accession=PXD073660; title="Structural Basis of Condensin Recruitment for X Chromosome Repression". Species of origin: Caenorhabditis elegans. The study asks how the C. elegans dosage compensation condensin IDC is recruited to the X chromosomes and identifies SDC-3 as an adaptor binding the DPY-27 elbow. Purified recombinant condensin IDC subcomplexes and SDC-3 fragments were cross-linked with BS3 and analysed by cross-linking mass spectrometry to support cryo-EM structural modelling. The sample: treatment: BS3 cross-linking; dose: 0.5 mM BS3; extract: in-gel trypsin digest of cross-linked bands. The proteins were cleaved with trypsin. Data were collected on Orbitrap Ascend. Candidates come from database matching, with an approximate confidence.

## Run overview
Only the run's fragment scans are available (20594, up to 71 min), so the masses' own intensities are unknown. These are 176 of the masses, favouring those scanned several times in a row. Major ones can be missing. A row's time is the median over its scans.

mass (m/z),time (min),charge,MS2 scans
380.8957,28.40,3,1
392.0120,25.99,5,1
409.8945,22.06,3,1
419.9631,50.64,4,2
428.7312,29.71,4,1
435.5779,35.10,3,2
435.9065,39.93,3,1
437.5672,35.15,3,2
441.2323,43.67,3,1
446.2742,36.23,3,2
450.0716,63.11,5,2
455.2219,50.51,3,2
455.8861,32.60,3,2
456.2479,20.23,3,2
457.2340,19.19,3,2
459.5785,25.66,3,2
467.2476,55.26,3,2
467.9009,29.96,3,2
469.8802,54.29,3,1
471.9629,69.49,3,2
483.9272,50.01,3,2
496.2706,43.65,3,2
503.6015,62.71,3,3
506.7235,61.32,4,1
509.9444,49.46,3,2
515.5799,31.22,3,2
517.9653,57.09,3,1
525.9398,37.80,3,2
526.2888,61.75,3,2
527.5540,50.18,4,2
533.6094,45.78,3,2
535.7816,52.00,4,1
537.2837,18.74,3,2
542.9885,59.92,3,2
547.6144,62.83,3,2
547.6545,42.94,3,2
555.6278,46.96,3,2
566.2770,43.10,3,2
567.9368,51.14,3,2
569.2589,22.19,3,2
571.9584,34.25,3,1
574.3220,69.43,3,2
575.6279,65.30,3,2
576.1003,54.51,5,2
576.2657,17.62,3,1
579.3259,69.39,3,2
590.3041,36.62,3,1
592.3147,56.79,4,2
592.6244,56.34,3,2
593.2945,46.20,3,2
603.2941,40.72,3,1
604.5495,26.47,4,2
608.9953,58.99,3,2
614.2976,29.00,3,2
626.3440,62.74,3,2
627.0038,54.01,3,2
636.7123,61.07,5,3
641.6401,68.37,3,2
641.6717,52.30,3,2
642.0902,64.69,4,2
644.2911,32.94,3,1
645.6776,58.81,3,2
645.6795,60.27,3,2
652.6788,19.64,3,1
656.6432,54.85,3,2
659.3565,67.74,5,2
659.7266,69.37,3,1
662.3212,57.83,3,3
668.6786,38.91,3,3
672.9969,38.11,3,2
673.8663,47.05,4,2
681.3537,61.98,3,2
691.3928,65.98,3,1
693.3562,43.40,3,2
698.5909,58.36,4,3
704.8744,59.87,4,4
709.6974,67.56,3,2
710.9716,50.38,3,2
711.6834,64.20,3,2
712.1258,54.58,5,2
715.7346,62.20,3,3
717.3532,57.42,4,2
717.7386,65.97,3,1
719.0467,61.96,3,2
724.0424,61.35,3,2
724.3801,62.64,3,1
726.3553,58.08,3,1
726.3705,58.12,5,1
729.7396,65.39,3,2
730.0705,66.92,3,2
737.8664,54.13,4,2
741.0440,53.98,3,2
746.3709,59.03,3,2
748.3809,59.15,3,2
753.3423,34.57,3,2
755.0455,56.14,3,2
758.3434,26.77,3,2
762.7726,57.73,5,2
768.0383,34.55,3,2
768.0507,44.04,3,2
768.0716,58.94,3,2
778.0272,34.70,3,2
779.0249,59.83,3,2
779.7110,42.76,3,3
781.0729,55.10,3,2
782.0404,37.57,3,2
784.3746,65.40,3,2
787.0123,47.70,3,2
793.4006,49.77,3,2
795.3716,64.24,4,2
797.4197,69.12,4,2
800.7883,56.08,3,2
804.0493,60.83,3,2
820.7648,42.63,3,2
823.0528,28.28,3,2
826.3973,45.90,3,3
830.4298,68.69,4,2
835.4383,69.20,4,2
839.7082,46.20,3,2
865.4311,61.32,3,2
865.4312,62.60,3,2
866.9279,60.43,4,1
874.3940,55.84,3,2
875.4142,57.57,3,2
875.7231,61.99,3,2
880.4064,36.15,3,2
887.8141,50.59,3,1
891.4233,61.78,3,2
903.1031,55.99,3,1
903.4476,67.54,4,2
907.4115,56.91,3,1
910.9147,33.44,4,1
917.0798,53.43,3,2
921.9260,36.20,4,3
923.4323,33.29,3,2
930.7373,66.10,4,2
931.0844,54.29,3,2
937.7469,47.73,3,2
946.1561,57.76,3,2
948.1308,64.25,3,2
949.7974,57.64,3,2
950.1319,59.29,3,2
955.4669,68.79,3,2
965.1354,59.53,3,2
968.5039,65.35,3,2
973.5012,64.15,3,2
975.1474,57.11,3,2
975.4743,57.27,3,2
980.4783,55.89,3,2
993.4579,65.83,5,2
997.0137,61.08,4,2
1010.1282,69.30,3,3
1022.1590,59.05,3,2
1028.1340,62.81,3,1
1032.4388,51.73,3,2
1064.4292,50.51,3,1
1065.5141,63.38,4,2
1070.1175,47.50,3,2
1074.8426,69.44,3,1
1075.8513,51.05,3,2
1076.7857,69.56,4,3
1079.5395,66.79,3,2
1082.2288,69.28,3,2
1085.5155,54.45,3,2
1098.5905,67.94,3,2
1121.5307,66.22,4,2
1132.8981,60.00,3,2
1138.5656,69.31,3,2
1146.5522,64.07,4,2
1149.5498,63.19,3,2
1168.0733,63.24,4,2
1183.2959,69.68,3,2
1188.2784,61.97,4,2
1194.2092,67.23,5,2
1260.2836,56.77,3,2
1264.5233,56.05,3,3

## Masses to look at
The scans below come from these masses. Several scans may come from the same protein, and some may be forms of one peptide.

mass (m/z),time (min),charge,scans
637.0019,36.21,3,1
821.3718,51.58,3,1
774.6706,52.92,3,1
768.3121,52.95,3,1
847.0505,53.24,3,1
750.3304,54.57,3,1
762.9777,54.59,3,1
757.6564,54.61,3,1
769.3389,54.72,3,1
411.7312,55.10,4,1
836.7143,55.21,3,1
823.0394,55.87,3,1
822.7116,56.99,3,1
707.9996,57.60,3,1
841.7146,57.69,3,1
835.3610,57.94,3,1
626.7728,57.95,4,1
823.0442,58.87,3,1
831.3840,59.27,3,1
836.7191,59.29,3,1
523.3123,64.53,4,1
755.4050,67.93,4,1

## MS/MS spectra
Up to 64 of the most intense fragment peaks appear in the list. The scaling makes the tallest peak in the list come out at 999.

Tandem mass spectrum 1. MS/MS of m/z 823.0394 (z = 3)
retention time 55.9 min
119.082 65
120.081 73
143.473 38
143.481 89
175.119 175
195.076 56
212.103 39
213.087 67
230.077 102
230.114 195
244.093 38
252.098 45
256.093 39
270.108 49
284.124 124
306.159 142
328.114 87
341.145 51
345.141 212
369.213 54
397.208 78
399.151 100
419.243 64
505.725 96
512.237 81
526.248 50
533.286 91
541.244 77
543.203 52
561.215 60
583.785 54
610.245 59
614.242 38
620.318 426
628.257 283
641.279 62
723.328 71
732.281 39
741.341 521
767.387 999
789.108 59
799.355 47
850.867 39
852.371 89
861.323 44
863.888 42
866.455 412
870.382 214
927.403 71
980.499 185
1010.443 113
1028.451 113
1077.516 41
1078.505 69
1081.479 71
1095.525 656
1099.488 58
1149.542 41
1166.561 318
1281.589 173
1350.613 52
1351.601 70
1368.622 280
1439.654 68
Ions assigned: [(120.081, "imm F"), (175.119, "y1+"), (212.103, "b2-H2O+"), (213.087, "b2-NH3+"), (230.077, "N(deam)N internal"), (230.114, "b2+"), (244.093, "QD internal"), (284.124, "PDA internal"), (306.159, "y2+"), (328.114, "b3-NH3+"), (341.145, "QDP internal"), (345.141, "b3+"), (397.208, "PDAI internal"), (399.151, "DPDA internal"), (419.243, "y3+"), (526.248, "PDAIE internal"), (533.286, "y4+"), (583.785, "y10++"), (610.245, "b6-H2O+"), (620.318, "y5+"), (628.257, "b6+"), (723.328, "b7-H2O+"), (741.341, "b7+"), (767.387, "y6+"), (852.371, "b8-H2O+"), (863.888, "y16++"), (866.455, "y7+"), (870.382, "b8+"), (927.403, "b9+"), (980.499, "y8+"), (1010.443, "b10-H2O+"), (1028.451, "b10+"), (1077.516, "y9-H2O+"), (1078.505, "y9-NH3+"), (1081.479, "b11-H2O+"), (1095.525, "y9+"), (1099.488, "b11+"), (1149.542, "y10-NH3+"), (1166.561, "y10+"), (1281.589, "y11+"), (1350.613, "y12-H2O+"), (1351.601, "y12-NH3+"), (1368.622, "y12+"), (1439.654, "y13+")]
Proposed peptide: TQDPDAIEGTASDAN(deam)NVFSNLMR (95%)
Protein: Condensin complex subunit dpy-26 (dpy-26, G5EGE9)

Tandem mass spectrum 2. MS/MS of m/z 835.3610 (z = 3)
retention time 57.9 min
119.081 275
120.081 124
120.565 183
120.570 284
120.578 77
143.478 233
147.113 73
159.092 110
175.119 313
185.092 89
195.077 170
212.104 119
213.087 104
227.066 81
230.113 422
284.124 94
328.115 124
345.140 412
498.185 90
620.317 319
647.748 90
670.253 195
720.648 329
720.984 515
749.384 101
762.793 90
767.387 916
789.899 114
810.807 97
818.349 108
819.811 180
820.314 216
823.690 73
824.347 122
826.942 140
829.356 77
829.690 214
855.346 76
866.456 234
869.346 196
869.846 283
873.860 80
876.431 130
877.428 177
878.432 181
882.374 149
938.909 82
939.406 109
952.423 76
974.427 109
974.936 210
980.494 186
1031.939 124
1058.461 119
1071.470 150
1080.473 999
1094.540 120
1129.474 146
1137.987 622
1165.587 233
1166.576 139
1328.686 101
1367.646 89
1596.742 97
Against scan 1, the neutral mass is about 36.96 Da heavier. The peaks in common include that scan's b2+, b3+, y1+, y5+, y6+, y7+ and y8+. Shifted by that mass, divided by the ion's charge: that scan's y16++ to 882.374.
Ions assigned: [(120.081, "imm F"), (175.119, "y1+"), (212.104, "b2-H2O+"), (213.087, "b2-NH3+"), (230.113, "b2+"), (284.124, "PDA internal"), (328.115, "b3-NH3+"), (345.140, "b3+"), (620.317, "y5+"), (720.648, "y20+++"), (720.984, "y20+++ iso1"), (749.384, "y6-H2O+"), (767.387, "y6+"), (829.356, "p-H2O+++"), (829.690, "p-NH3+++"), (866.456, "y7+"), (873.860, "y16-NH3++"), (882.374, "y16++"), (938.909, "y17++"), (939.406, "y17++ iso1"), (974.427, "y18++"), (974.936, "y18++ iso1"), (980.494, "y8+"), (1031.939, "y19++"), (1071.470, "y20-H2O++"), (1080.473, "y20++"), (1094.540, "y9+"), (1129.474, "y21-NH3++"), (1137.987, "y21++"), (1165.587, "y10+"), (1367.646, "y12+"), (1596.742, "y15+")]
Proposed peptide: TQDPDAIEGTASDANNVFSNLMR, carrying a calcium ion in place of two protons (+37.947 Da) at an undetermined site (90%)
Protein: Condensin complex subunit dpy-26 (dpy-26, G5EGE9)

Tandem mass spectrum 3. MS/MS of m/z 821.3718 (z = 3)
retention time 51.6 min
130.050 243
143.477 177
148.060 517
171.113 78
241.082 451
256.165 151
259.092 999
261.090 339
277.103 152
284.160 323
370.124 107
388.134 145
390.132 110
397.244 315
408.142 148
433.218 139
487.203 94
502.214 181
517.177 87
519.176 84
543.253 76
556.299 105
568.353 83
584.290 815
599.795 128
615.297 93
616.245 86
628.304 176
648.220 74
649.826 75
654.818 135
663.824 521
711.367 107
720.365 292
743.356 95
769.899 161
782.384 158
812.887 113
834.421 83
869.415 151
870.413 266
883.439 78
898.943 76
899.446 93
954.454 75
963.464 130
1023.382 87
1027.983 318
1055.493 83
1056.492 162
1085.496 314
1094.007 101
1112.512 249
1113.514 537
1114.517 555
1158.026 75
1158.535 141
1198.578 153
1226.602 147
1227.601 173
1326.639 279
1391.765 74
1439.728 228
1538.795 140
Ions assigned: [(130.050, "y1-H2O+"), (148.060, "y1+"), (171.113, "LG internal"), (259.092, "y2-H2O+"), (261.090, "EM internal"), (277.103, "y2+"), (370.124, "EEE-H2O internal"), (388.134, "EEE internal"), (390.132, "y3-H2O+"), (408.142, "y3+"), (433.218, "b10-H2O++"), (487.203, "VEEE internal"), (502.214, "PTTSD internal"), (517.177, "EEEE internal"), (519.176, "y4-H2O+"), (543.253, "b12++"), (556.299, "a7+"), (584.290, "b7+"), (599.795, "b13++"), (615.297, "PTTSDL internal"), (628.304, "b14++"), (648.220, "y5-H2O+"), (654.818, "b15-H2O++"), (663.824, "b15++"), (720.365, "b16++"), (769.899, "b17++"), (782.384, "b9+"), (834.421, "b18++"), (883.439, "b10+"), (898.943, "b19++"), (899.446, "b19++ iso1"), (954.454, "b20-H2O++"), (963.464, "b20++"), (1023.382, "y8+"), (1027.983, "b21++"), (1085.496, "b12+"), (1158.026, "b23++"), (1158.535, "b23++ iso1"), (1198.578, "b13+"), (1326.639, "b15+"), (1439.728, "b16+"), (1538.795, "b17+")]
Proposed peptide: GRGAGGQPTTSDLGAIVEEEEMEE (99%)
Protein: Condensin complex subunit dpy-26 (dpy-26, G5EGE9)

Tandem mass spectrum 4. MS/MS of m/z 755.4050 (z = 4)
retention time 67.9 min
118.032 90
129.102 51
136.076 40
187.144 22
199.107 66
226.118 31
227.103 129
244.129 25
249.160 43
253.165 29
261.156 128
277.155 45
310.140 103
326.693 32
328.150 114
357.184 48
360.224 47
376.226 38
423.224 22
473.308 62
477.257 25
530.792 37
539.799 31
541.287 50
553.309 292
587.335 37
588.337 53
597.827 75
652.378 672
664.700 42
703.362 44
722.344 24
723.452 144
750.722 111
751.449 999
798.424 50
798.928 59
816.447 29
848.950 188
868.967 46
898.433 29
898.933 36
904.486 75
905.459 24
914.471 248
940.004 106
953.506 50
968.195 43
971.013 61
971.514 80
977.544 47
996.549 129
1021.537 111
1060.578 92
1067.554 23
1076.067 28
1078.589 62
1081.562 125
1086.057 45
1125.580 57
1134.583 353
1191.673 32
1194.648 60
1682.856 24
Ions assigned: none
Proposed peptide: none found

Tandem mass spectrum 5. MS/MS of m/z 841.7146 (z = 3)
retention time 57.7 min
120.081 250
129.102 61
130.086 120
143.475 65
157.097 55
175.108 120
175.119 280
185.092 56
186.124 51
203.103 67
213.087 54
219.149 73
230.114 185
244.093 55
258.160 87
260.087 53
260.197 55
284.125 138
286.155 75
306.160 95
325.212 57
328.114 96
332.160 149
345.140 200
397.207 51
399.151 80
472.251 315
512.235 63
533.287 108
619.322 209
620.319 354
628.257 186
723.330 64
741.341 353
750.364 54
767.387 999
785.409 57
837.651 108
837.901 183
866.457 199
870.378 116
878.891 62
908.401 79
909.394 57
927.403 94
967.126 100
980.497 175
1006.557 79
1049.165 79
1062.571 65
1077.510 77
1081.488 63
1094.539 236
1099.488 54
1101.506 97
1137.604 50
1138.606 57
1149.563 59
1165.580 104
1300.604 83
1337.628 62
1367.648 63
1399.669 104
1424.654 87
Compared with scan 2, this peptide measures about 19.06 Da heavier. The peaks in common include that scan's b3+, y1+, y5+, y6+, y7+, y8+, y9+ and y10+.
Ions assigned: [(120.081, "imm F"), (175.119, "y1+"), (213.087, "b2-NH3+"), (230.114, "b2+"), (244.093, "QD internal"), (260.087, "SD(cam) internal"), (284.125, "PDA internal"), (306.160, "y2+"), (328.114, "b3-NH3+"), (345.140, "b3+"), (397.207, "PDAI internal"), (399.151, "DPDA internal"), (533.287, "y4+"), (620.319, "y5+"), (628.257, "b6+"), (723.330, "b7-H2O+"), (741.341, "b7+"), (750.364, "y6-NH3+"), (767.387, "y6+"), (866.457, "y7+"), (870.378, "b8+"), (909.394, "b9-H2O+"), (927.403, "b9+"), (980.497, "y8+"), (1077.510, "y9-NH3+"), (1081.488, "b11-H2O+"), (1094.539, "y9+"), (1099.488, "b11+"), (1165.580, "y10+"), (1337.628, "y11+"), (1424.654, "y12+")]
Proposed peptide: TQDPDAIEGTASD(cam)ANNVFSNLMR (90%)
Protein: Condensin complex subunit dpy-26 (dpy-26, G5EGE9)

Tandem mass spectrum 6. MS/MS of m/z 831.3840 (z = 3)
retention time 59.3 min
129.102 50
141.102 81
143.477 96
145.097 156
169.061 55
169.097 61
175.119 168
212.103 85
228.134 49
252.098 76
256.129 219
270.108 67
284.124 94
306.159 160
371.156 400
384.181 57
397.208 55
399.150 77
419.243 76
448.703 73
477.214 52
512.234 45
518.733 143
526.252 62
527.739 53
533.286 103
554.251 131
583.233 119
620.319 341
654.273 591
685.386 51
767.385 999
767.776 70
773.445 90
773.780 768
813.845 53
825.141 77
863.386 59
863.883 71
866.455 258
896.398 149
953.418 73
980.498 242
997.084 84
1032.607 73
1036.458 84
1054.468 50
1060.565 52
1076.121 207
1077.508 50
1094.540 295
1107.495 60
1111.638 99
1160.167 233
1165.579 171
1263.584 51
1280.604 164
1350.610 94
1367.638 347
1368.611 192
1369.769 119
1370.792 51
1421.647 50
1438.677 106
Compared with scan 5, this peptide measures about 30.99 Da lighter. Recurring here: scan 5's y2+, y4+, y5+, y6+, y7+, y8+, y9+ and y10+. Moved by the same mass: scan 5's b9+ to 896.398 (b8+ here).
Ions assigned: [(175.119, "y1+"), (228.134, "a2+"), (256.129, "b2+"), (284.124, "PDA internal"), (306.159, "y2+"), (371.156, "b3+"), (397.208, "PDAI internal"), (399.150, "DPDA internal"), (419.243, "y3+"), (526.252, "PDAIE internal"), (533.286, "y4+"), (583.233, "b5+"), (620.319, "y5+"), (654.273, "b6+"), (767.385, "y6+"), (866.455, "y7+"), (896.398, "b8+"), (953.418, "b9+"), (980.498, "y8+"), (1036.458, "b10-H2O+"), (1054.468, "b10+"), (1077.508, "y9-NH3+"), (1094.540, "y9+"), (1107.495, "b11-H2O+"), (1165.579, "y10+"), (1263.584, "y11-NH3+"), (1280.604, "y11+"), (1350.610, "y12-NH3+"), (1367.638, "y12+"), (1421.647, "y13-NH3+"), (1438.677, "y13+")]
Proposed peptide: (+26)-TQDPDAIEGTASDANNVFSNLMR (85%)
Protein: Condensin complex subunit dpy-26 (dpy-26, G5EGE9)

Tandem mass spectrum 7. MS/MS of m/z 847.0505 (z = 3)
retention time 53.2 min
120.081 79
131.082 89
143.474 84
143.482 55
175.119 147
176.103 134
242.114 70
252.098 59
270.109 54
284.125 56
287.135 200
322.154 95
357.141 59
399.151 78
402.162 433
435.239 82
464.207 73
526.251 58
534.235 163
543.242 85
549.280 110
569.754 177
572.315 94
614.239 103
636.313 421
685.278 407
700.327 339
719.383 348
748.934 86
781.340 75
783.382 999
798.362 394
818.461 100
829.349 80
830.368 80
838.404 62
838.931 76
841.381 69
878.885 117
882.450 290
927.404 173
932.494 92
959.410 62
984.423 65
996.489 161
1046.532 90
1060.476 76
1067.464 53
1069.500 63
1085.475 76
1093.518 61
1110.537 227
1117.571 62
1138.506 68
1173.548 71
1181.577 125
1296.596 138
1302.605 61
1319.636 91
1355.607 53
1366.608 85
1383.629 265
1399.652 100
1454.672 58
Relative to scan 5, the neutral mass is about 16.01 Da heavier. The peaks in common include that scan's y1+. Moved by the same mass: scan 5's y4+ to 549.280, y5+ to 636.313, y6+ to 783.382, y7+ to 882.450, y8+ to 996.489.
Ions assigned: [(120.081, "imm F"), (131.082, "a1+"), (175.119, "y1+"), (270.109, "b2-NH3+"), (284.125, "PDA internal"), (287.135, "b2+"), (322.154, "y2+"), (399.151, "DPDA internal"), (402.162, "b3+"), (435.239, "y3+"), (526.251, "PDAIE internal"), (549.280, "y4+"), (572.315, "y5-CH4SO+"), (614.239, "b5+"), (636.313, "y5+"), (685.278, "b6+"), (719.383, "y6-CH4SO+"), (781.340, "b7-NH3+"), (783.382, "y6+"), (798.362, "b7+"), (841.381, "p-NH3+++"), (882.450, "y7+"), (927.404, "b8+"), (932.494, "y8-CH4SO+"), (984.423, "b9+"), (996.489, "y8+"), (1046.532, "y9-CH4SO+"), (1067.464, "b10-H2O+"), (1069.500, "y20++"), (1085.475, "b10+"), (1093.518, "y9-NH3+"), (1110.537, "y9+"), (1117.571, "y10-CH4SO+"), (1138.506, "b11-H2O+"), (1181.577, "y10+"), (1296.596, "y11+"), (1319.636, "y12-CH4SO+"), (1366.608, "y12-NH3+"), (1383.629, "y12+"), (1454.672, "y13+")]
Proposed peptide: (cam)-TQDPDAIEGTASDANNVFSNLM(ox)R (60%)
Protein: Condensin complex subunit dpy-26 (dpy-26, G5EGE9), if the peptide is right

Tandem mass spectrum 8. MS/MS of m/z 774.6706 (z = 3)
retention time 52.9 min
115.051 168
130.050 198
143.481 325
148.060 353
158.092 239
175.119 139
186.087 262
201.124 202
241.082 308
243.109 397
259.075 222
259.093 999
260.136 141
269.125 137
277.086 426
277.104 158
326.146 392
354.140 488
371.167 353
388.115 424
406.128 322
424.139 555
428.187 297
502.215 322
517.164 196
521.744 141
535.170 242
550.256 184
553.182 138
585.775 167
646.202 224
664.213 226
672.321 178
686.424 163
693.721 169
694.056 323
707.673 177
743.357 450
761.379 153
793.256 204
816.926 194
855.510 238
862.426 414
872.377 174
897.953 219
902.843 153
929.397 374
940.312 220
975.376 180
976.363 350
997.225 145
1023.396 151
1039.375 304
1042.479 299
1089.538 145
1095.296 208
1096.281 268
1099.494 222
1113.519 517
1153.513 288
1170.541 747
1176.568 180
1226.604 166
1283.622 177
Ions assigned: [(115.051, "GG internal"), (130.050, "y1-H2O+"), (148.060, "y1+"), (158.092, "a3+"), (186.087, "b3+"), (243.109, "b4+"), (259.075, "EM(ox)-H2O internal"), (259.093, "y2-H2O+"), (277.086, "EM(ox) internal"), (277.104, "y2+"), (354.140, "b5-NH3+"), (371.167, "b5+"), (406.128, "y3-H2O+"), (424.139, "y3+"), (535.170, "y4-H2O+"), (553.182, "y4+"), (664.213, "y5-H2O+"), (672.321, "PTTSD(cam)L internal"), (793.256, "y6-H2O+"), (929.397, "b10+"), (940.312, "y7+"), (975.376, "y8-CH4SO+"), (1039.375, "y8+"), (1042.479, "b11+"), (1099.494, "b12+"), (1153.513, "b13-NH3+"), (1170.541, "b13+"), (1283.622, "b14+")]
Proposed peptide: GAGGQPTTSD(cam)LGAIVEEEEM(ox)EE (70%)
Protein: Condensin complex subunit dpy-26 (dpy-26, G5EGE9), if the peptide is right

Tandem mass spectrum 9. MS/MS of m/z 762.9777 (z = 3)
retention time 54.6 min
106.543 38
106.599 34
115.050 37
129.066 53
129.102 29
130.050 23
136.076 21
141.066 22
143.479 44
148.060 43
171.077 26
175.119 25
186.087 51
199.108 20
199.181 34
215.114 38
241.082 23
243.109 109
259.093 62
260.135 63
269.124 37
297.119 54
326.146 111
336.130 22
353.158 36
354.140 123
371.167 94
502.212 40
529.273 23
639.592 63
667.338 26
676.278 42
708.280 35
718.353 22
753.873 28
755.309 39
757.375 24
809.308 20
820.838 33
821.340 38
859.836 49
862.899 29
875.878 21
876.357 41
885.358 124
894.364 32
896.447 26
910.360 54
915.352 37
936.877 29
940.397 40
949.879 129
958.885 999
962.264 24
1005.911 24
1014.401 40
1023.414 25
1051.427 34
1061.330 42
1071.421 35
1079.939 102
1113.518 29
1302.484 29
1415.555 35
Ions assigned: [(129.066, "b2+"), (130.050, "y1-H2O+"), (148.060, "y1+"), (186.087, "b3+"), (215.114, "a4+"), (243.109, "b4+"), (259.093, "y2-H2O+"), (353.158, "b5-H2O+"), (354.140, "b5-NH3+"), (371.167, "b5+"), (502.212, "PTTSD internal"), (962.264, "y7+"), (1061.330, "y8+"), (1113.518, "b13+"), (1302.484, "y11+"), (1415.555, "y12+")]
Proposed peptide: GAGGQPTTSDLGAIVEEEEMEE + a calcium ion in place of two protons (+37.947 Da) (site open) (40%)
Protein: Condensin complex subunit dpy-26 (dpy-26, G5EGE9), if the peptide is right

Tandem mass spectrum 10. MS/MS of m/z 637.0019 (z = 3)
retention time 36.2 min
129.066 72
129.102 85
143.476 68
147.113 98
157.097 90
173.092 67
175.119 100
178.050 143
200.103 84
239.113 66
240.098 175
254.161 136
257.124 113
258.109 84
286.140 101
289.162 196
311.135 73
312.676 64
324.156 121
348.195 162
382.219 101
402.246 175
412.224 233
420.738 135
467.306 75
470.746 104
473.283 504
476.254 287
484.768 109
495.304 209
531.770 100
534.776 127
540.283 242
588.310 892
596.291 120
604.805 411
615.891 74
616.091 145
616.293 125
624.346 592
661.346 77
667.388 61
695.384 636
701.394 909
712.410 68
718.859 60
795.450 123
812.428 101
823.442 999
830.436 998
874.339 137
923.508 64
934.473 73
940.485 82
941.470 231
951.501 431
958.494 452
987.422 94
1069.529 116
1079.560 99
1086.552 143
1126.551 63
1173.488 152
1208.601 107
Ions assigned: [(175.119, "y1+"), (200.103, "AQ internal"), (240.098, "QE-H2O internal"), (254.161, "b2+"), (257.124, "QQ internal"), (258.109, "QE internal"), (289.162, "y2+"), (312.676, "b5++"), (348.195, "b6++"), (382.219, "b3+"), (402.246, "y3+"), (412.224, "b7++"), (467.306, "a4+"), (470.746, "y8-H2O++"), (473.283, "y4+"), (476.254, "b8++"), (495.304, "b4+"), (531.770, "b9-NH3++"), (534.776, "y9-H2O++"), (540.283, "b9++"), (588.310, "y5+"), (596.291, "b10-NH3++"), (604.805, "b10++"), (624.346, "b5+"), (661.346, "b11++"), (667.388, "a6+"), (695.384, "b6+"), (701.394, "y6+"), (718.859, "b12++"), (795.450, "a7+"), (812.428, "y7-H2O+"), (823.442, "b7+"), (830.436, "y7+"), (923.508, "a8+"), (934.473, "b8-NH3+"), (940.485, "y8-H2O+"), (941.470, "y8-NH3+"), (951.501, "b8+"), (958.494, "y8+"), (1069.529, "y9-NH3+"), (1079.560, "b9+"), (1086.552, "y9+"), (1208.601, "b10+")]
Proposed peptide: RPQIEAQQQELDALNR (75%)

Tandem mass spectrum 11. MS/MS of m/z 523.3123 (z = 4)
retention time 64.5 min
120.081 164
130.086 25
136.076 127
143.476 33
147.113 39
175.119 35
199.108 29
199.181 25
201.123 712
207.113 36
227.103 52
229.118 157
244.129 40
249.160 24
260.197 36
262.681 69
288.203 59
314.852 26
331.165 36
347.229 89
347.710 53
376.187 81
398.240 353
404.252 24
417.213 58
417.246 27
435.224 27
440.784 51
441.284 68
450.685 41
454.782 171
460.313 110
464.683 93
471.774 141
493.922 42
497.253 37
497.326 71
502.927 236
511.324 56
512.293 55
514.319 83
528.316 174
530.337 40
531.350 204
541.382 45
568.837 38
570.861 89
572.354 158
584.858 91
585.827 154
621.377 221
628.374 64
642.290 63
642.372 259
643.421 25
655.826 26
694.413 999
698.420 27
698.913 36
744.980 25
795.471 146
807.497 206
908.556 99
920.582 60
Ions assigned: none
Proposed peptide: none found

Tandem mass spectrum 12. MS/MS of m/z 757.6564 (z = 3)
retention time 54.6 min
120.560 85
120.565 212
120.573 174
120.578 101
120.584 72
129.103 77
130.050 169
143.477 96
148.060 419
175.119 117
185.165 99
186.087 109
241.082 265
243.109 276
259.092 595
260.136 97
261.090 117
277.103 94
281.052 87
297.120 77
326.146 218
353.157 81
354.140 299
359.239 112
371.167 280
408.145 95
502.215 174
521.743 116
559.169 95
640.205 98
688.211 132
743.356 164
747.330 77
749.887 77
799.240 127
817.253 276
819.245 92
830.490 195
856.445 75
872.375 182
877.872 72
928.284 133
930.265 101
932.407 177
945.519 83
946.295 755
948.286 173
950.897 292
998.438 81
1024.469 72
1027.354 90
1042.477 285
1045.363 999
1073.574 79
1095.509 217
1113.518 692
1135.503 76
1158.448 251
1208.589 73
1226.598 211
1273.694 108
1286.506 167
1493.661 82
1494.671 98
Ions assigned: none
Proposed peptide: unassigned

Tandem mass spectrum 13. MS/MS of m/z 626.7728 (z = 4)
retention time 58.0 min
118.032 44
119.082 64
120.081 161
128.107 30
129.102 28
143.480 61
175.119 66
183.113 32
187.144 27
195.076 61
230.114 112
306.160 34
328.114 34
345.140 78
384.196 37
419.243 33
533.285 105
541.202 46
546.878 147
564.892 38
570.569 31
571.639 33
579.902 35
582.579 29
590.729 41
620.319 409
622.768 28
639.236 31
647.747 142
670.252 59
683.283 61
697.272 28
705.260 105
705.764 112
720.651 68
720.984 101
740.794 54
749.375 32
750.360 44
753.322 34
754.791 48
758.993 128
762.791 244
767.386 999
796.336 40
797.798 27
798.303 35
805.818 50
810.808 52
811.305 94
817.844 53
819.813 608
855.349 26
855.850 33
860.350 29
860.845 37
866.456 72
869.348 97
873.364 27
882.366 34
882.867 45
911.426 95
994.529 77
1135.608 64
Same neutral mass as scan 2, in a different charge state and at about the same time. A modification may sit on another residue here, which would move the fragments between the two sites. The peaks in common include scan 2's b2+, b3+, y1+, y5+, y6+, y7+ and y16++.
Ions assigned: [(120.081, "imm F"), (175.119, "y1+"), (230.114, "b2+"), (306.160, "y2+"), (328.114, "b3-NH3+"), (345.140, "b3+"), (384.196, "y6++"), (419.243, "y3+"), (533.285, "y4+"), (620.319, "y5+"), (749.375, "y6-H2O+"), (750.360, "y6-NH3+"), (767.386, "y6+"), (817.844, "y15++"), (866.456, "y7+"), (873.364, "y16-H2O++"), (882.366, "y16++"), (882.867, "y16++ iso1")]
Proposed peptide: TQDPDAIEGTASDANNVFSNLMR + a calcium ion in place of two protons (+37.947 Da) (site open) (90%)
Protein: Condensin complex subunit dpy-26 (dpy-26, G5EGE9)

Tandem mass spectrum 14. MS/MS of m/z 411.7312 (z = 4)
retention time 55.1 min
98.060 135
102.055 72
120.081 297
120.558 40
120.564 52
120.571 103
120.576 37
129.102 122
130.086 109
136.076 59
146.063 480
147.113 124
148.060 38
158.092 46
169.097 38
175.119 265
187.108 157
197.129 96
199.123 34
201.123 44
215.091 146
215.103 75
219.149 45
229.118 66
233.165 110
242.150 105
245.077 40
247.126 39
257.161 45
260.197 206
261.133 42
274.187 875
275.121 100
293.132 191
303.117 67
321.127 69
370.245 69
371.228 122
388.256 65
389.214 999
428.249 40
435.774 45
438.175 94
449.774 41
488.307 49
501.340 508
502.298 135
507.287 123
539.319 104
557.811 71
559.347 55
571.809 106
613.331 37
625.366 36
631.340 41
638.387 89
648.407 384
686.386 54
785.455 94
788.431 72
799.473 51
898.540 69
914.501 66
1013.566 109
Ions assigned: [(102.055, "imm E"), (158.092, "y1-NH3+"), (175.119, "y1+"), (187.108, "a2+"), (215.103, "b2+"), (257.161, "y2-NH3+"), (274.187, "y2+"), (389.214, "y3+"), (449.774, "b8++"), (502.298, "y4+"), (507.287, "b9++"), (571.809, "b10++"), (613.331, "y5-H2O+"), (631.340, "y5+"), (686.386, "b6+"), (785.455, "b7+"), (898.540, "b8+"), (1013.566, "b9+")]
Proposed peptide: VDLMKVVLDEIDVR (75%)

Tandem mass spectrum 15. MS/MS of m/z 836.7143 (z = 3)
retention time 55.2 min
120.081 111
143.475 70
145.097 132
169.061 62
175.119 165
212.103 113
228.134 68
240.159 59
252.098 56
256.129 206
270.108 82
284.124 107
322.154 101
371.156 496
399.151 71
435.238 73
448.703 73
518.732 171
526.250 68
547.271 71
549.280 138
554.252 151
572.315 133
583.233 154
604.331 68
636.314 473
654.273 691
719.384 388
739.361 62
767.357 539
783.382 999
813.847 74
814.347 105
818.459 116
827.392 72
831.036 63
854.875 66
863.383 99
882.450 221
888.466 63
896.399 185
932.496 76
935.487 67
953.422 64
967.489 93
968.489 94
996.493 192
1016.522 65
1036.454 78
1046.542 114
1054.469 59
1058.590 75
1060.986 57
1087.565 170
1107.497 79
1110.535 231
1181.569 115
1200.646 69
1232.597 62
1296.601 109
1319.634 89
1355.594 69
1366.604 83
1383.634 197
Relative to scan 6, this peptide measures about 15.99 Da heavier. Recurring here: scan 6's b2+, b3+, b5+, b6+, b8+, b9+, b10+ and y1+. Moved by the same mass: that scan's y2+ to 322.154, y3+ to 435.238, y4+ to 549.280, y5+ to 636.314, y6+ to 783.382.
Ions assigned: [(120.081, "imm F"), (175.119, "y1+"), (228.134, "a2+"), (256.129, "b2+"), (284.124, "PDA internal"), (322.154, "y2+"), (371.156, "b3+"), (399.151, "DPDA internal"), (435.238, "y3+"), (526.250, "PDAIE internal"), (549.280, "y4+"), (572.315, "y5-CH4SO+"), (583.233, "b5+"), (636.314, "y5+"), (654.273, "b6+"), (719.384, "y6-CH4SO+"), (739.361, "a7+"), (767.357, "b7+"), (783.382, "y6+"), (831.036, "p-NH3+++"), (882.450, "y7+"), (896.399, "b8+"), (932.496, "y8-CH4SO+"), (953.422, "b9+"), (996.493, "y8+"), (1036.454, "b10-H2O+"), (1046.542, "y9-CH4SO+"), (1054.469, "b10+"), (1060.986, "y20-NH3++"), (1107.497, "b11-H2O+"), (1110.535, "y9+"), (1181.569, "y10+"), (1232.597, "y11-CH4SO+"), (1296.601, "y11+"), (1319.634, "y12-CH4SO+"), (1366.604, "y12-NH3+"), (1383.634, "y12+")]
Proposed peptide: (+26)-TQDPDAIEGTASDANNVFSNLM(ox)R (85%)
Protein: Condensin complex subunit dpy-26 (dpy-26, G5EGE9)

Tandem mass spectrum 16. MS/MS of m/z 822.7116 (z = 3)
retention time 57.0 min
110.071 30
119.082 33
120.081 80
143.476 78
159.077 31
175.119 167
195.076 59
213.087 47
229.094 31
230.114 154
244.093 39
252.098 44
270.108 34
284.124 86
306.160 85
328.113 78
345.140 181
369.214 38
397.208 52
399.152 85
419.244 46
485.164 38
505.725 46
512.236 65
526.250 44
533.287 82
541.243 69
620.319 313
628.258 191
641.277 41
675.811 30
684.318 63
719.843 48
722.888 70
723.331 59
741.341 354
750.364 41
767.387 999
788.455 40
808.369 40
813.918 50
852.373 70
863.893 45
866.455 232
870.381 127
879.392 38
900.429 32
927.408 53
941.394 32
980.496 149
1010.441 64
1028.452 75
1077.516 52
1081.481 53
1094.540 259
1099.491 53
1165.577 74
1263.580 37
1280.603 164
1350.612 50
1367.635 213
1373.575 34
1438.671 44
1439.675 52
Against scan 5, the neutral mass is about 57.01 Da lighter. Recurring here: scan 5's y2+, y4+, y5+, y6+, y7+, y8+, y9+ and y10+. Shifted by that mass: that scan's y11+ to 1280.603, y12+ to 1367.635.
Ions assigned: [(120.081, "imm F"), (159.077, "GT internal"), (175.119, "y1+"), (213.087, "b2-NH3+"), (229.094, "NN internal"), (230.114, "b2+"), (244.093, "QD internal"), (284.124, "PDA internal"), (306.160, "y2+"), (328.113, "b3-NH3+"), (345.140, "b3+"), (397.208, "PDAI internal"), (399.152, "DPDA internal"), (419.244, "y3+"), (526.250, "PDAIE internal"), (533.287, "y4+"), (620.319, "y5+"), (628.258, "b6+"), (675.811, "y12-NH3++"), (684.318, "y12++"), (719.843, "y13++"), (723.331, "b7-H2O+"), (741.341, "b7+"), (750.364, "y6-NH3+"), (767.387, "y6+"), (852.373, "b8-H2O+"), (866.455, "y7+"), (870.381, "b8+"), (927.408, "b9+"), (980.496, "y8+"), (1010.441, "b10-H2O+"), (1028.452, "b10+"), (1077.516, "y9-NH3+"), (1081.481, "b11-H2O+"), (1094.540, "y9+"), (1099.491, "b11+"), (1165.577, "y10+"), (1263.580, "y11-NH3+"), (1280.603, "y11+"), (1350.612, "y12-NH3+"), (1367.635, "y12+"), (1438.671, "y13+"), (1439.675, "y13+ iso1")]
Proposed peptide: TQDPDAIEGTASDANNVFSNLMR (99%)
Protein: Condensin complex subunit dpy-26 (dpy-26, G5EGE9)

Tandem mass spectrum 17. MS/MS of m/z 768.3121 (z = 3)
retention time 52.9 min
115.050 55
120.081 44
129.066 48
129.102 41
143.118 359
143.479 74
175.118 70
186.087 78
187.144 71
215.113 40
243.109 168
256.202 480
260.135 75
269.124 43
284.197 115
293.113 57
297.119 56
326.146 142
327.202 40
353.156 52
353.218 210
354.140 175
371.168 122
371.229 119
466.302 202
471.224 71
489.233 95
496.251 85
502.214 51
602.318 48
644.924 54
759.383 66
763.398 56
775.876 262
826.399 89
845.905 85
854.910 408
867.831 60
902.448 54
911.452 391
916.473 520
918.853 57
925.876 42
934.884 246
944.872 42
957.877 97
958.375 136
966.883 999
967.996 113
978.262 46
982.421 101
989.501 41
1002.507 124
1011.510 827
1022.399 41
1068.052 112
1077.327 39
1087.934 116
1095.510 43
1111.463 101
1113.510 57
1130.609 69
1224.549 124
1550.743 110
Ions assigned: [(129.066, "b2+"), (186.087, "b3+"), (215.113, "a4+"), (243.109, "b4+"), (353.156, "b5-H2O+"), (354.140, "b5-NH3+"), (371.168, "b5+"), (978.262, "y7+"), (1077.327, "y8+"), (1095.510, "b13-H2O+"), (1113.510, "b13+")]
Proposed peptide: GAGGQPTTSDLGAIVEEEEM(ox)EE with a calcium ion in place of two protons (+37.947 Da) (unlocalised) (40%)
Protein: Condensin complex subunit dpy-26 (dpy-26, G5EGE9), if the peptide is right

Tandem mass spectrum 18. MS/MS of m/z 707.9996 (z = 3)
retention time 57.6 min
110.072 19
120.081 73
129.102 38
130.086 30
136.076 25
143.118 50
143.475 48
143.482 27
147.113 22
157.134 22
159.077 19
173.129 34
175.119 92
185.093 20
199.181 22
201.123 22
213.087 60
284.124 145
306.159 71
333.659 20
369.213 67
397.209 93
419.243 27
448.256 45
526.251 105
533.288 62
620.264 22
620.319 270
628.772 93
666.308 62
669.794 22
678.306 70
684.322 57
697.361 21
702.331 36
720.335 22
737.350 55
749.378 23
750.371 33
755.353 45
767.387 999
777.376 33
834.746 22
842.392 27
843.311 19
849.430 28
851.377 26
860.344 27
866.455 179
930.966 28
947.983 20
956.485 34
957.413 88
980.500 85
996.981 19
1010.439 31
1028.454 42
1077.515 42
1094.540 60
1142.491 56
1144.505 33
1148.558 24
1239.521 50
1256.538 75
Compared with scan 16, this peptide measures about 344.14 Da lighter. Recurring here: that scan's y2+, y3+, y4+, y5+, y6+, y7+, y8+ and y9+. Shifted by that mass: that scan's b6+ to 284.124 (b3+ here), b7+ to 397.209 (b4+ here), b8+ to 526.251 (b5+ here), b10+ to 684.322 (b7+ here), b11+ to 755.353 (b8+ here).
Ions assigned: [(120.081, "imm F"), (159.077, "GT internal"), (175.119, "y1+"), (185.093, "a2+"), (213.087, "b2+"), (284.124, "b3+"), (306.159, "y2+"), (369.213, "a4+"), (397.209, "b4+"), (419.243, "y3+"), (526.251, "b5+"), (533.288, "y4+"), (620.319, "y5+"), (666.308, "b7-H2O+"), (684.322, "b7+"), (702.331, "p-NH3+++"), (737.350, "b8-H2O+"), (749.378, "y6-H2O+"), (755.353, "b8+"), (767.387, "y6+"), (842.392, "b9+"), (849.430, "y7-NH3+"), (866.455, "y7+"), (957.413, "b10+"), (980.500, "y8+"), (1010.439, "b11-H2O+"), (1028.454, "b11+"), (1077.515, "y9-NH3+"), (1094.540, "y9+"), (1142.491, "b12+"), (1148.558, "y10-NH3+"), (1239.521, "b13-NH3+"), (1256.538, "b13+")]
Proposed peptide: PDAIEGTASDANNVFSNLMR (99%)
Protein: Condensin complex subunit dpy-26 (dpy-26, G5EGE9)

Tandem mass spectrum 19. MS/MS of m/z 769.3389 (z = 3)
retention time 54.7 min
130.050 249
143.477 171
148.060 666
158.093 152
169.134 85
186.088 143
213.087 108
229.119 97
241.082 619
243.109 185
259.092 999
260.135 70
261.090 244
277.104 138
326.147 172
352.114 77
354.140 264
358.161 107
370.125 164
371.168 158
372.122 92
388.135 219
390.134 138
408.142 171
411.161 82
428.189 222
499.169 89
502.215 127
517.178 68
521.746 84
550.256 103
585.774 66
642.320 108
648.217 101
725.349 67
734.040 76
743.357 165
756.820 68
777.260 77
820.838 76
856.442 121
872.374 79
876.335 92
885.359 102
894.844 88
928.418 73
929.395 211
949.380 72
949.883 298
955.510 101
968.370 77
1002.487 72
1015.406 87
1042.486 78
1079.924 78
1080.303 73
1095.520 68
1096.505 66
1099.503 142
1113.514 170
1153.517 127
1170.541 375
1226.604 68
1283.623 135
Ions assigned: [(130.050, "y1-H2O+"), (148.060, "y1+"), (158.093, "a3+"), (186.088, "b3+"), (229.119, "VE internal"), (243.109, "b4+"), (259.092, "y2-H2O+"), (261.090, "EM internal"), (277.104, "y2+"), (354.140, "b5-NH3+"), (358.161, "VEE internal"), (370.125, "EEE-H2O internal"), (371.168, "b5+"), (388.135, "EEE internal"), (390.134, "y3-H2O+"), (408.142, "y3+"), (517.178, "EEEE internal"), (648.217, "y5-H2O+"), (777.260, "y6-H2O+"), (929.395, "b10+"), (1042.486, "b11+"), (1099.503, "b12+"), (1153.517, "b13-NH3+"), (1170.541, "b13+"), (1283.623, "b14+")]
Proposed peptide: GAGGQPTTSD(cam)LGAIVEEEEMEE (30%) or (cam)-GAGGQPTTSDLGAIVEEEEMEE (25%)
Too few site-determining ions to place the modification firmly.
Protein: Condensin complex subunit dpy-26 (dpy-26, G5EGE9), if the peptide is right

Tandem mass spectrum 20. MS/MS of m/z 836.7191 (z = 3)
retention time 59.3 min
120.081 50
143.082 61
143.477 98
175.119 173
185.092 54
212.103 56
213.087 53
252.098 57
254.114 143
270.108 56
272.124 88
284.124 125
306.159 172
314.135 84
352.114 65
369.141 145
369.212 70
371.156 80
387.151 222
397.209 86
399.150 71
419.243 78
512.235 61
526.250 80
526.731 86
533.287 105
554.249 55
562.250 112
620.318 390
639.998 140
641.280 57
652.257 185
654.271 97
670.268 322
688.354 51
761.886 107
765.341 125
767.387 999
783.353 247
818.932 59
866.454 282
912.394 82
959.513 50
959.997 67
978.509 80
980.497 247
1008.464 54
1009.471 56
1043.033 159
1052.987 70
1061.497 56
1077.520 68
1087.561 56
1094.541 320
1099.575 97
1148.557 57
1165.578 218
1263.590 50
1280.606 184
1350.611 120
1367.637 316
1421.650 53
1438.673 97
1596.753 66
Against scan 5, this peptide measures about 14.99 Da lighter. Shared peaks include that scan's y2+, y4+, y5+, y6+, y7+, y8+, y9+ and y10+.
Ions assigned: [(120.081, "imm F"), (175.119, "y1+"), (185.092, "DP-CO internal"), (213.087, "DP internal"), (254.114, "b2-H2O+"), (272.124, "b2+"), (284.124, "PDA internal"), (306.159, "y2+"), (369.141, "b3-H2O+"), (387.151, "b3+"), (397.209, "PDAI internal"), (399.150, "DPDA internal"), (419.243, "y3+"), (526.250, "PDAIE internal"), (533.287, "y4+"), (620.318, "y5+"), (652.257, "b6-H2O+"), (670.268, "b6+"), (765.341, "b7-H2O+"), (767.387, "y6+"), (783.353, "b7+"), (866.454, "y7+"), (912.394, "b8+"), (980.497, "y8+"), (1052.987, "y20-NH3++"), (1061.497, "y20++"), (1077.520, "y9-NH3+"), (1094.541, "y9+"), (1148.557, "y10-NH3+"), (1165.578, "y10+"), (1280.606, "y11+"), (1350.611, "y12-NH3+"), (1367.637, "y12+"), (1421.650, "y13-NH3+"), (1438.673, "y13+"), (1596.753, "y15+")]
Proposed peptide: (ac)-TQDPDAIEGTASDANNVFSNLMR (85%)
Protein: Condensin complex subunit dpy-26 (dpy-26, G5EGE9)

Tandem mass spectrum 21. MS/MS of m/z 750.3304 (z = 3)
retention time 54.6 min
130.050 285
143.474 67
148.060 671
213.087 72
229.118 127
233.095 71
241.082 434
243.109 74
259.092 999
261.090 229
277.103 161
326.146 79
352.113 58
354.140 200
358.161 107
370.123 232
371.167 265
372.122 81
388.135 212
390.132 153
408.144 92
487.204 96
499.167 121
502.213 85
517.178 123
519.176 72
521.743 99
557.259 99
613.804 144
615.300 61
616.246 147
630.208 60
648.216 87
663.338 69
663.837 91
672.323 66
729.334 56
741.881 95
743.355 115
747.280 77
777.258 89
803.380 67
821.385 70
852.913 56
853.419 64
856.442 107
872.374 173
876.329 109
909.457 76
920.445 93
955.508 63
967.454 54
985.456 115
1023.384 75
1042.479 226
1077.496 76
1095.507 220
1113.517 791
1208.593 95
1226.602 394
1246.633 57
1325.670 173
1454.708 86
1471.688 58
Compared with scan 3, the neutral mass is about 213.12 Da lighter. Shared peaks include scan 3's y1+, y2+, y3+ and y8+. Shifted by that mass: that scan's b7+ to 371.167 (b5+ here), b12+ to 872.374 (b10+ here), b13+ to 985.456 (b11+ here), b15+ to 1113.517 (b13+ here), b16+ to 1226.602 (b14+ here).
Ions assigned: [(130.050, "y1-H2O+"), (148.060, "y1+"), (229.118, "DL internal"), (233.095, "EM-CO internal"), (243.109, "b4+"), (259.092, "y2-H2O+"), (261.090, "EM internal"), (277.103, "y2+"), (354.140, "b5-NH3+"), (358.161, "VEE internal"), (370.123, "EEE-H2O internal"), (371.167, "b5+"), (388.135, "EEE internal"), (390.132, "y3-H2O+"), (408.144, "y3+"), (487.204, "VEEE internal"), (502.213, "PTTSD internal"), (517.178, "EEEE internal"), (519.176, "y4-H2O+"), (615.300, "PTTSDL internal"), (648.216, "y5-H2O+"), (777.258, "y6-H2O+"), (872.374, "b10+"), (967.454, "b11-H2O+"), (985.456, "b11+"), (1023.384, "y8+"), (1042.479, "b12+"), (1095.507, "b13-H2O+"), (1113.517, "b13+"), (1208.593, "b14-H2O+"), (1226.602, "b14+"), (1325.670, "b15+"), (1454.708, "b16+")]
Proposed peptide: GAGGQPTTSDLGAIVEEEEMEE (99%)
Protein: Condensin complex subunit dpy-26 (dpy-26, G5EGE9)

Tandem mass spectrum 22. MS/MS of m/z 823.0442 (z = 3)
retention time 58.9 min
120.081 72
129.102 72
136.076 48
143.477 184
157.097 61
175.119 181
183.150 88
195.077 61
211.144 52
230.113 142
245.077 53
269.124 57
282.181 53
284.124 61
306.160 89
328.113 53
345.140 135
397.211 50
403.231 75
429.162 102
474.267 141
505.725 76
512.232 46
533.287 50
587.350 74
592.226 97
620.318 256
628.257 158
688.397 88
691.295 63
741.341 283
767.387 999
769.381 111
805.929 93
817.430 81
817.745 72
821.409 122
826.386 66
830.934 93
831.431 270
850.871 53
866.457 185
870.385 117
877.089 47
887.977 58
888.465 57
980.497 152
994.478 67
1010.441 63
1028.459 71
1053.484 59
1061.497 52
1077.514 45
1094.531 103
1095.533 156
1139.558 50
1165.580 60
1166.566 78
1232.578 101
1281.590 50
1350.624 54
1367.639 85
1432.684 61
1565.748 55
Ions assigned: [(120.081, "imm F"), (175.119, "y1+"), (230.113, "b2+"), (284.124, "PDA internal"), (306.160, "y2+"), (328.113, "b3-NH3+"), (345.140, "b3+"), (397.211, "PDAI internal"), (533.287, "y4+"), (620.318, "y5+"), (628.257, "b6+"), (741.341, "b7+"), (767.387, "y6+"), (866.457, "y7+"), (870.385, "b8+"), (980.497, "y8+"), (1010.441, "b10-H2O+"), (1028.459, "b10+"), (1061.497, "y20++"), (1077.514, "y9-NH3+"), (1165.580, "y10+"), (1367.639, "y12+")]
Proposed peptide: TQDPDAIEGTASDANNVFSNLMR selected as M+1 (90%)
Protein: Condensin complex subunit dpy-26 (dpy-26, G5EGE9)

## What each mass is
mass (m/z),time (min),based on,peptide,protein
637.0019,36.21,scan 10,RPQIEAQQQELDALNR (uncertain),-
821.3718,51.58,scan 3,GRGAGGQPTTSDLGAIVEEEEMEE,dpy-26
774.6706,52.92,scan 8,GAGGQPTTSD(cam)LGAIVEEEEM(ox)EE (uncertain),"dpy-26, if the peptide is right"
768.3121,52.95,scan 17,"GAGGQPTTSDLGAIVEEEEM(ox)EE, carrying a calcium ion in place of two protons (+37.947 Da) at an undetermined site (only a guess)","dpy-26, if the peptide is right"
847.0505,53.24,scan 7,(cam)-TQDPDAIEGTASDANNVFSNLM(ox)R (uncertain),"dpy-26, if the peptide is right"
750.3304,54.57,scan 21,GAGGQPTTSDLGAIVEEEEMEE,dpy-26
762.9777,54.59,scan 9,"GAGGQPTTSDLGAIVEEEEMEE plus a calcium ion in place of two protons (+37.947 Da), site not determined (only a guess)","dpy-26, if the peptide is right"
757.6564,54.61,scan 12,unknown,-
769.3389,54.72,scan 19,GAGGQPTTSD(cam)LGAIVEEEEMEE (only a guess),"dpy-26, if the peptide is right"
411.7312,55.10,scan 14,VDLMKVVLDEIDVR (uncertain),-
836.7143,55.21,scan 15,(+26)-TQDPDAIEGTASDANNVFSNLM(ox)R,dpy-26
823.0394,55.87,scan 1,TQDPDAIEGTASDAN(deam)NVFSNLMR,dpy-26
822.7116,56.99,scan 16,TQDPDAIEGTASDANNVFSNLMR,dpy-26
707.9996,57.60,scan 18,PDAIEGTASDANNVFSNLMR,dpy-26
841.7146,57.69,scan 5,TQDPDAIEGTASD(cam)ANNVFSNLMR,dpy-26
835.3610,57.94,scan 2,TQDPDAIEGTASDANNVFSNLMR + a calcium ion in place of two protons (+37.947 Da) (site open),dpy-26
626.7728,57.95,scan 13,"TQDPDAIEGTASDANNVFSNLMR plus a calcium ion in place of two protons (+37.947 Da), site not determined",dpy-26
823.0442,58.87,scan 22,TQDPDAIEGTASDANNVFSNLMR selected as M+1,dpy-26
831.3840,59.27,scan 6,(+26)-TQDPDAIEGTASDANNVFSNLMR,dpy-26
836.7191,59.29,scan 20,(ac)-TQDPDAIEGTASDANNVFSNLMR,dpy-26
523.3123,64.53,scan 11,unknown,-
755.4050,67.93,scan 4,unknown,-

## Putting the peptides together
- Scans 1, 2, 3, 5, 6, 13, 15, 16, 18, 20, 21 and 22: 4 peptides of Condensin complex subunit dpy-26 (dpy-26, G5EGE9). These scans cover residues 1208-1230 and 1240-1263 of its 1263 residues. Scans 7, 8, 9, 17 and 19 may belong here too.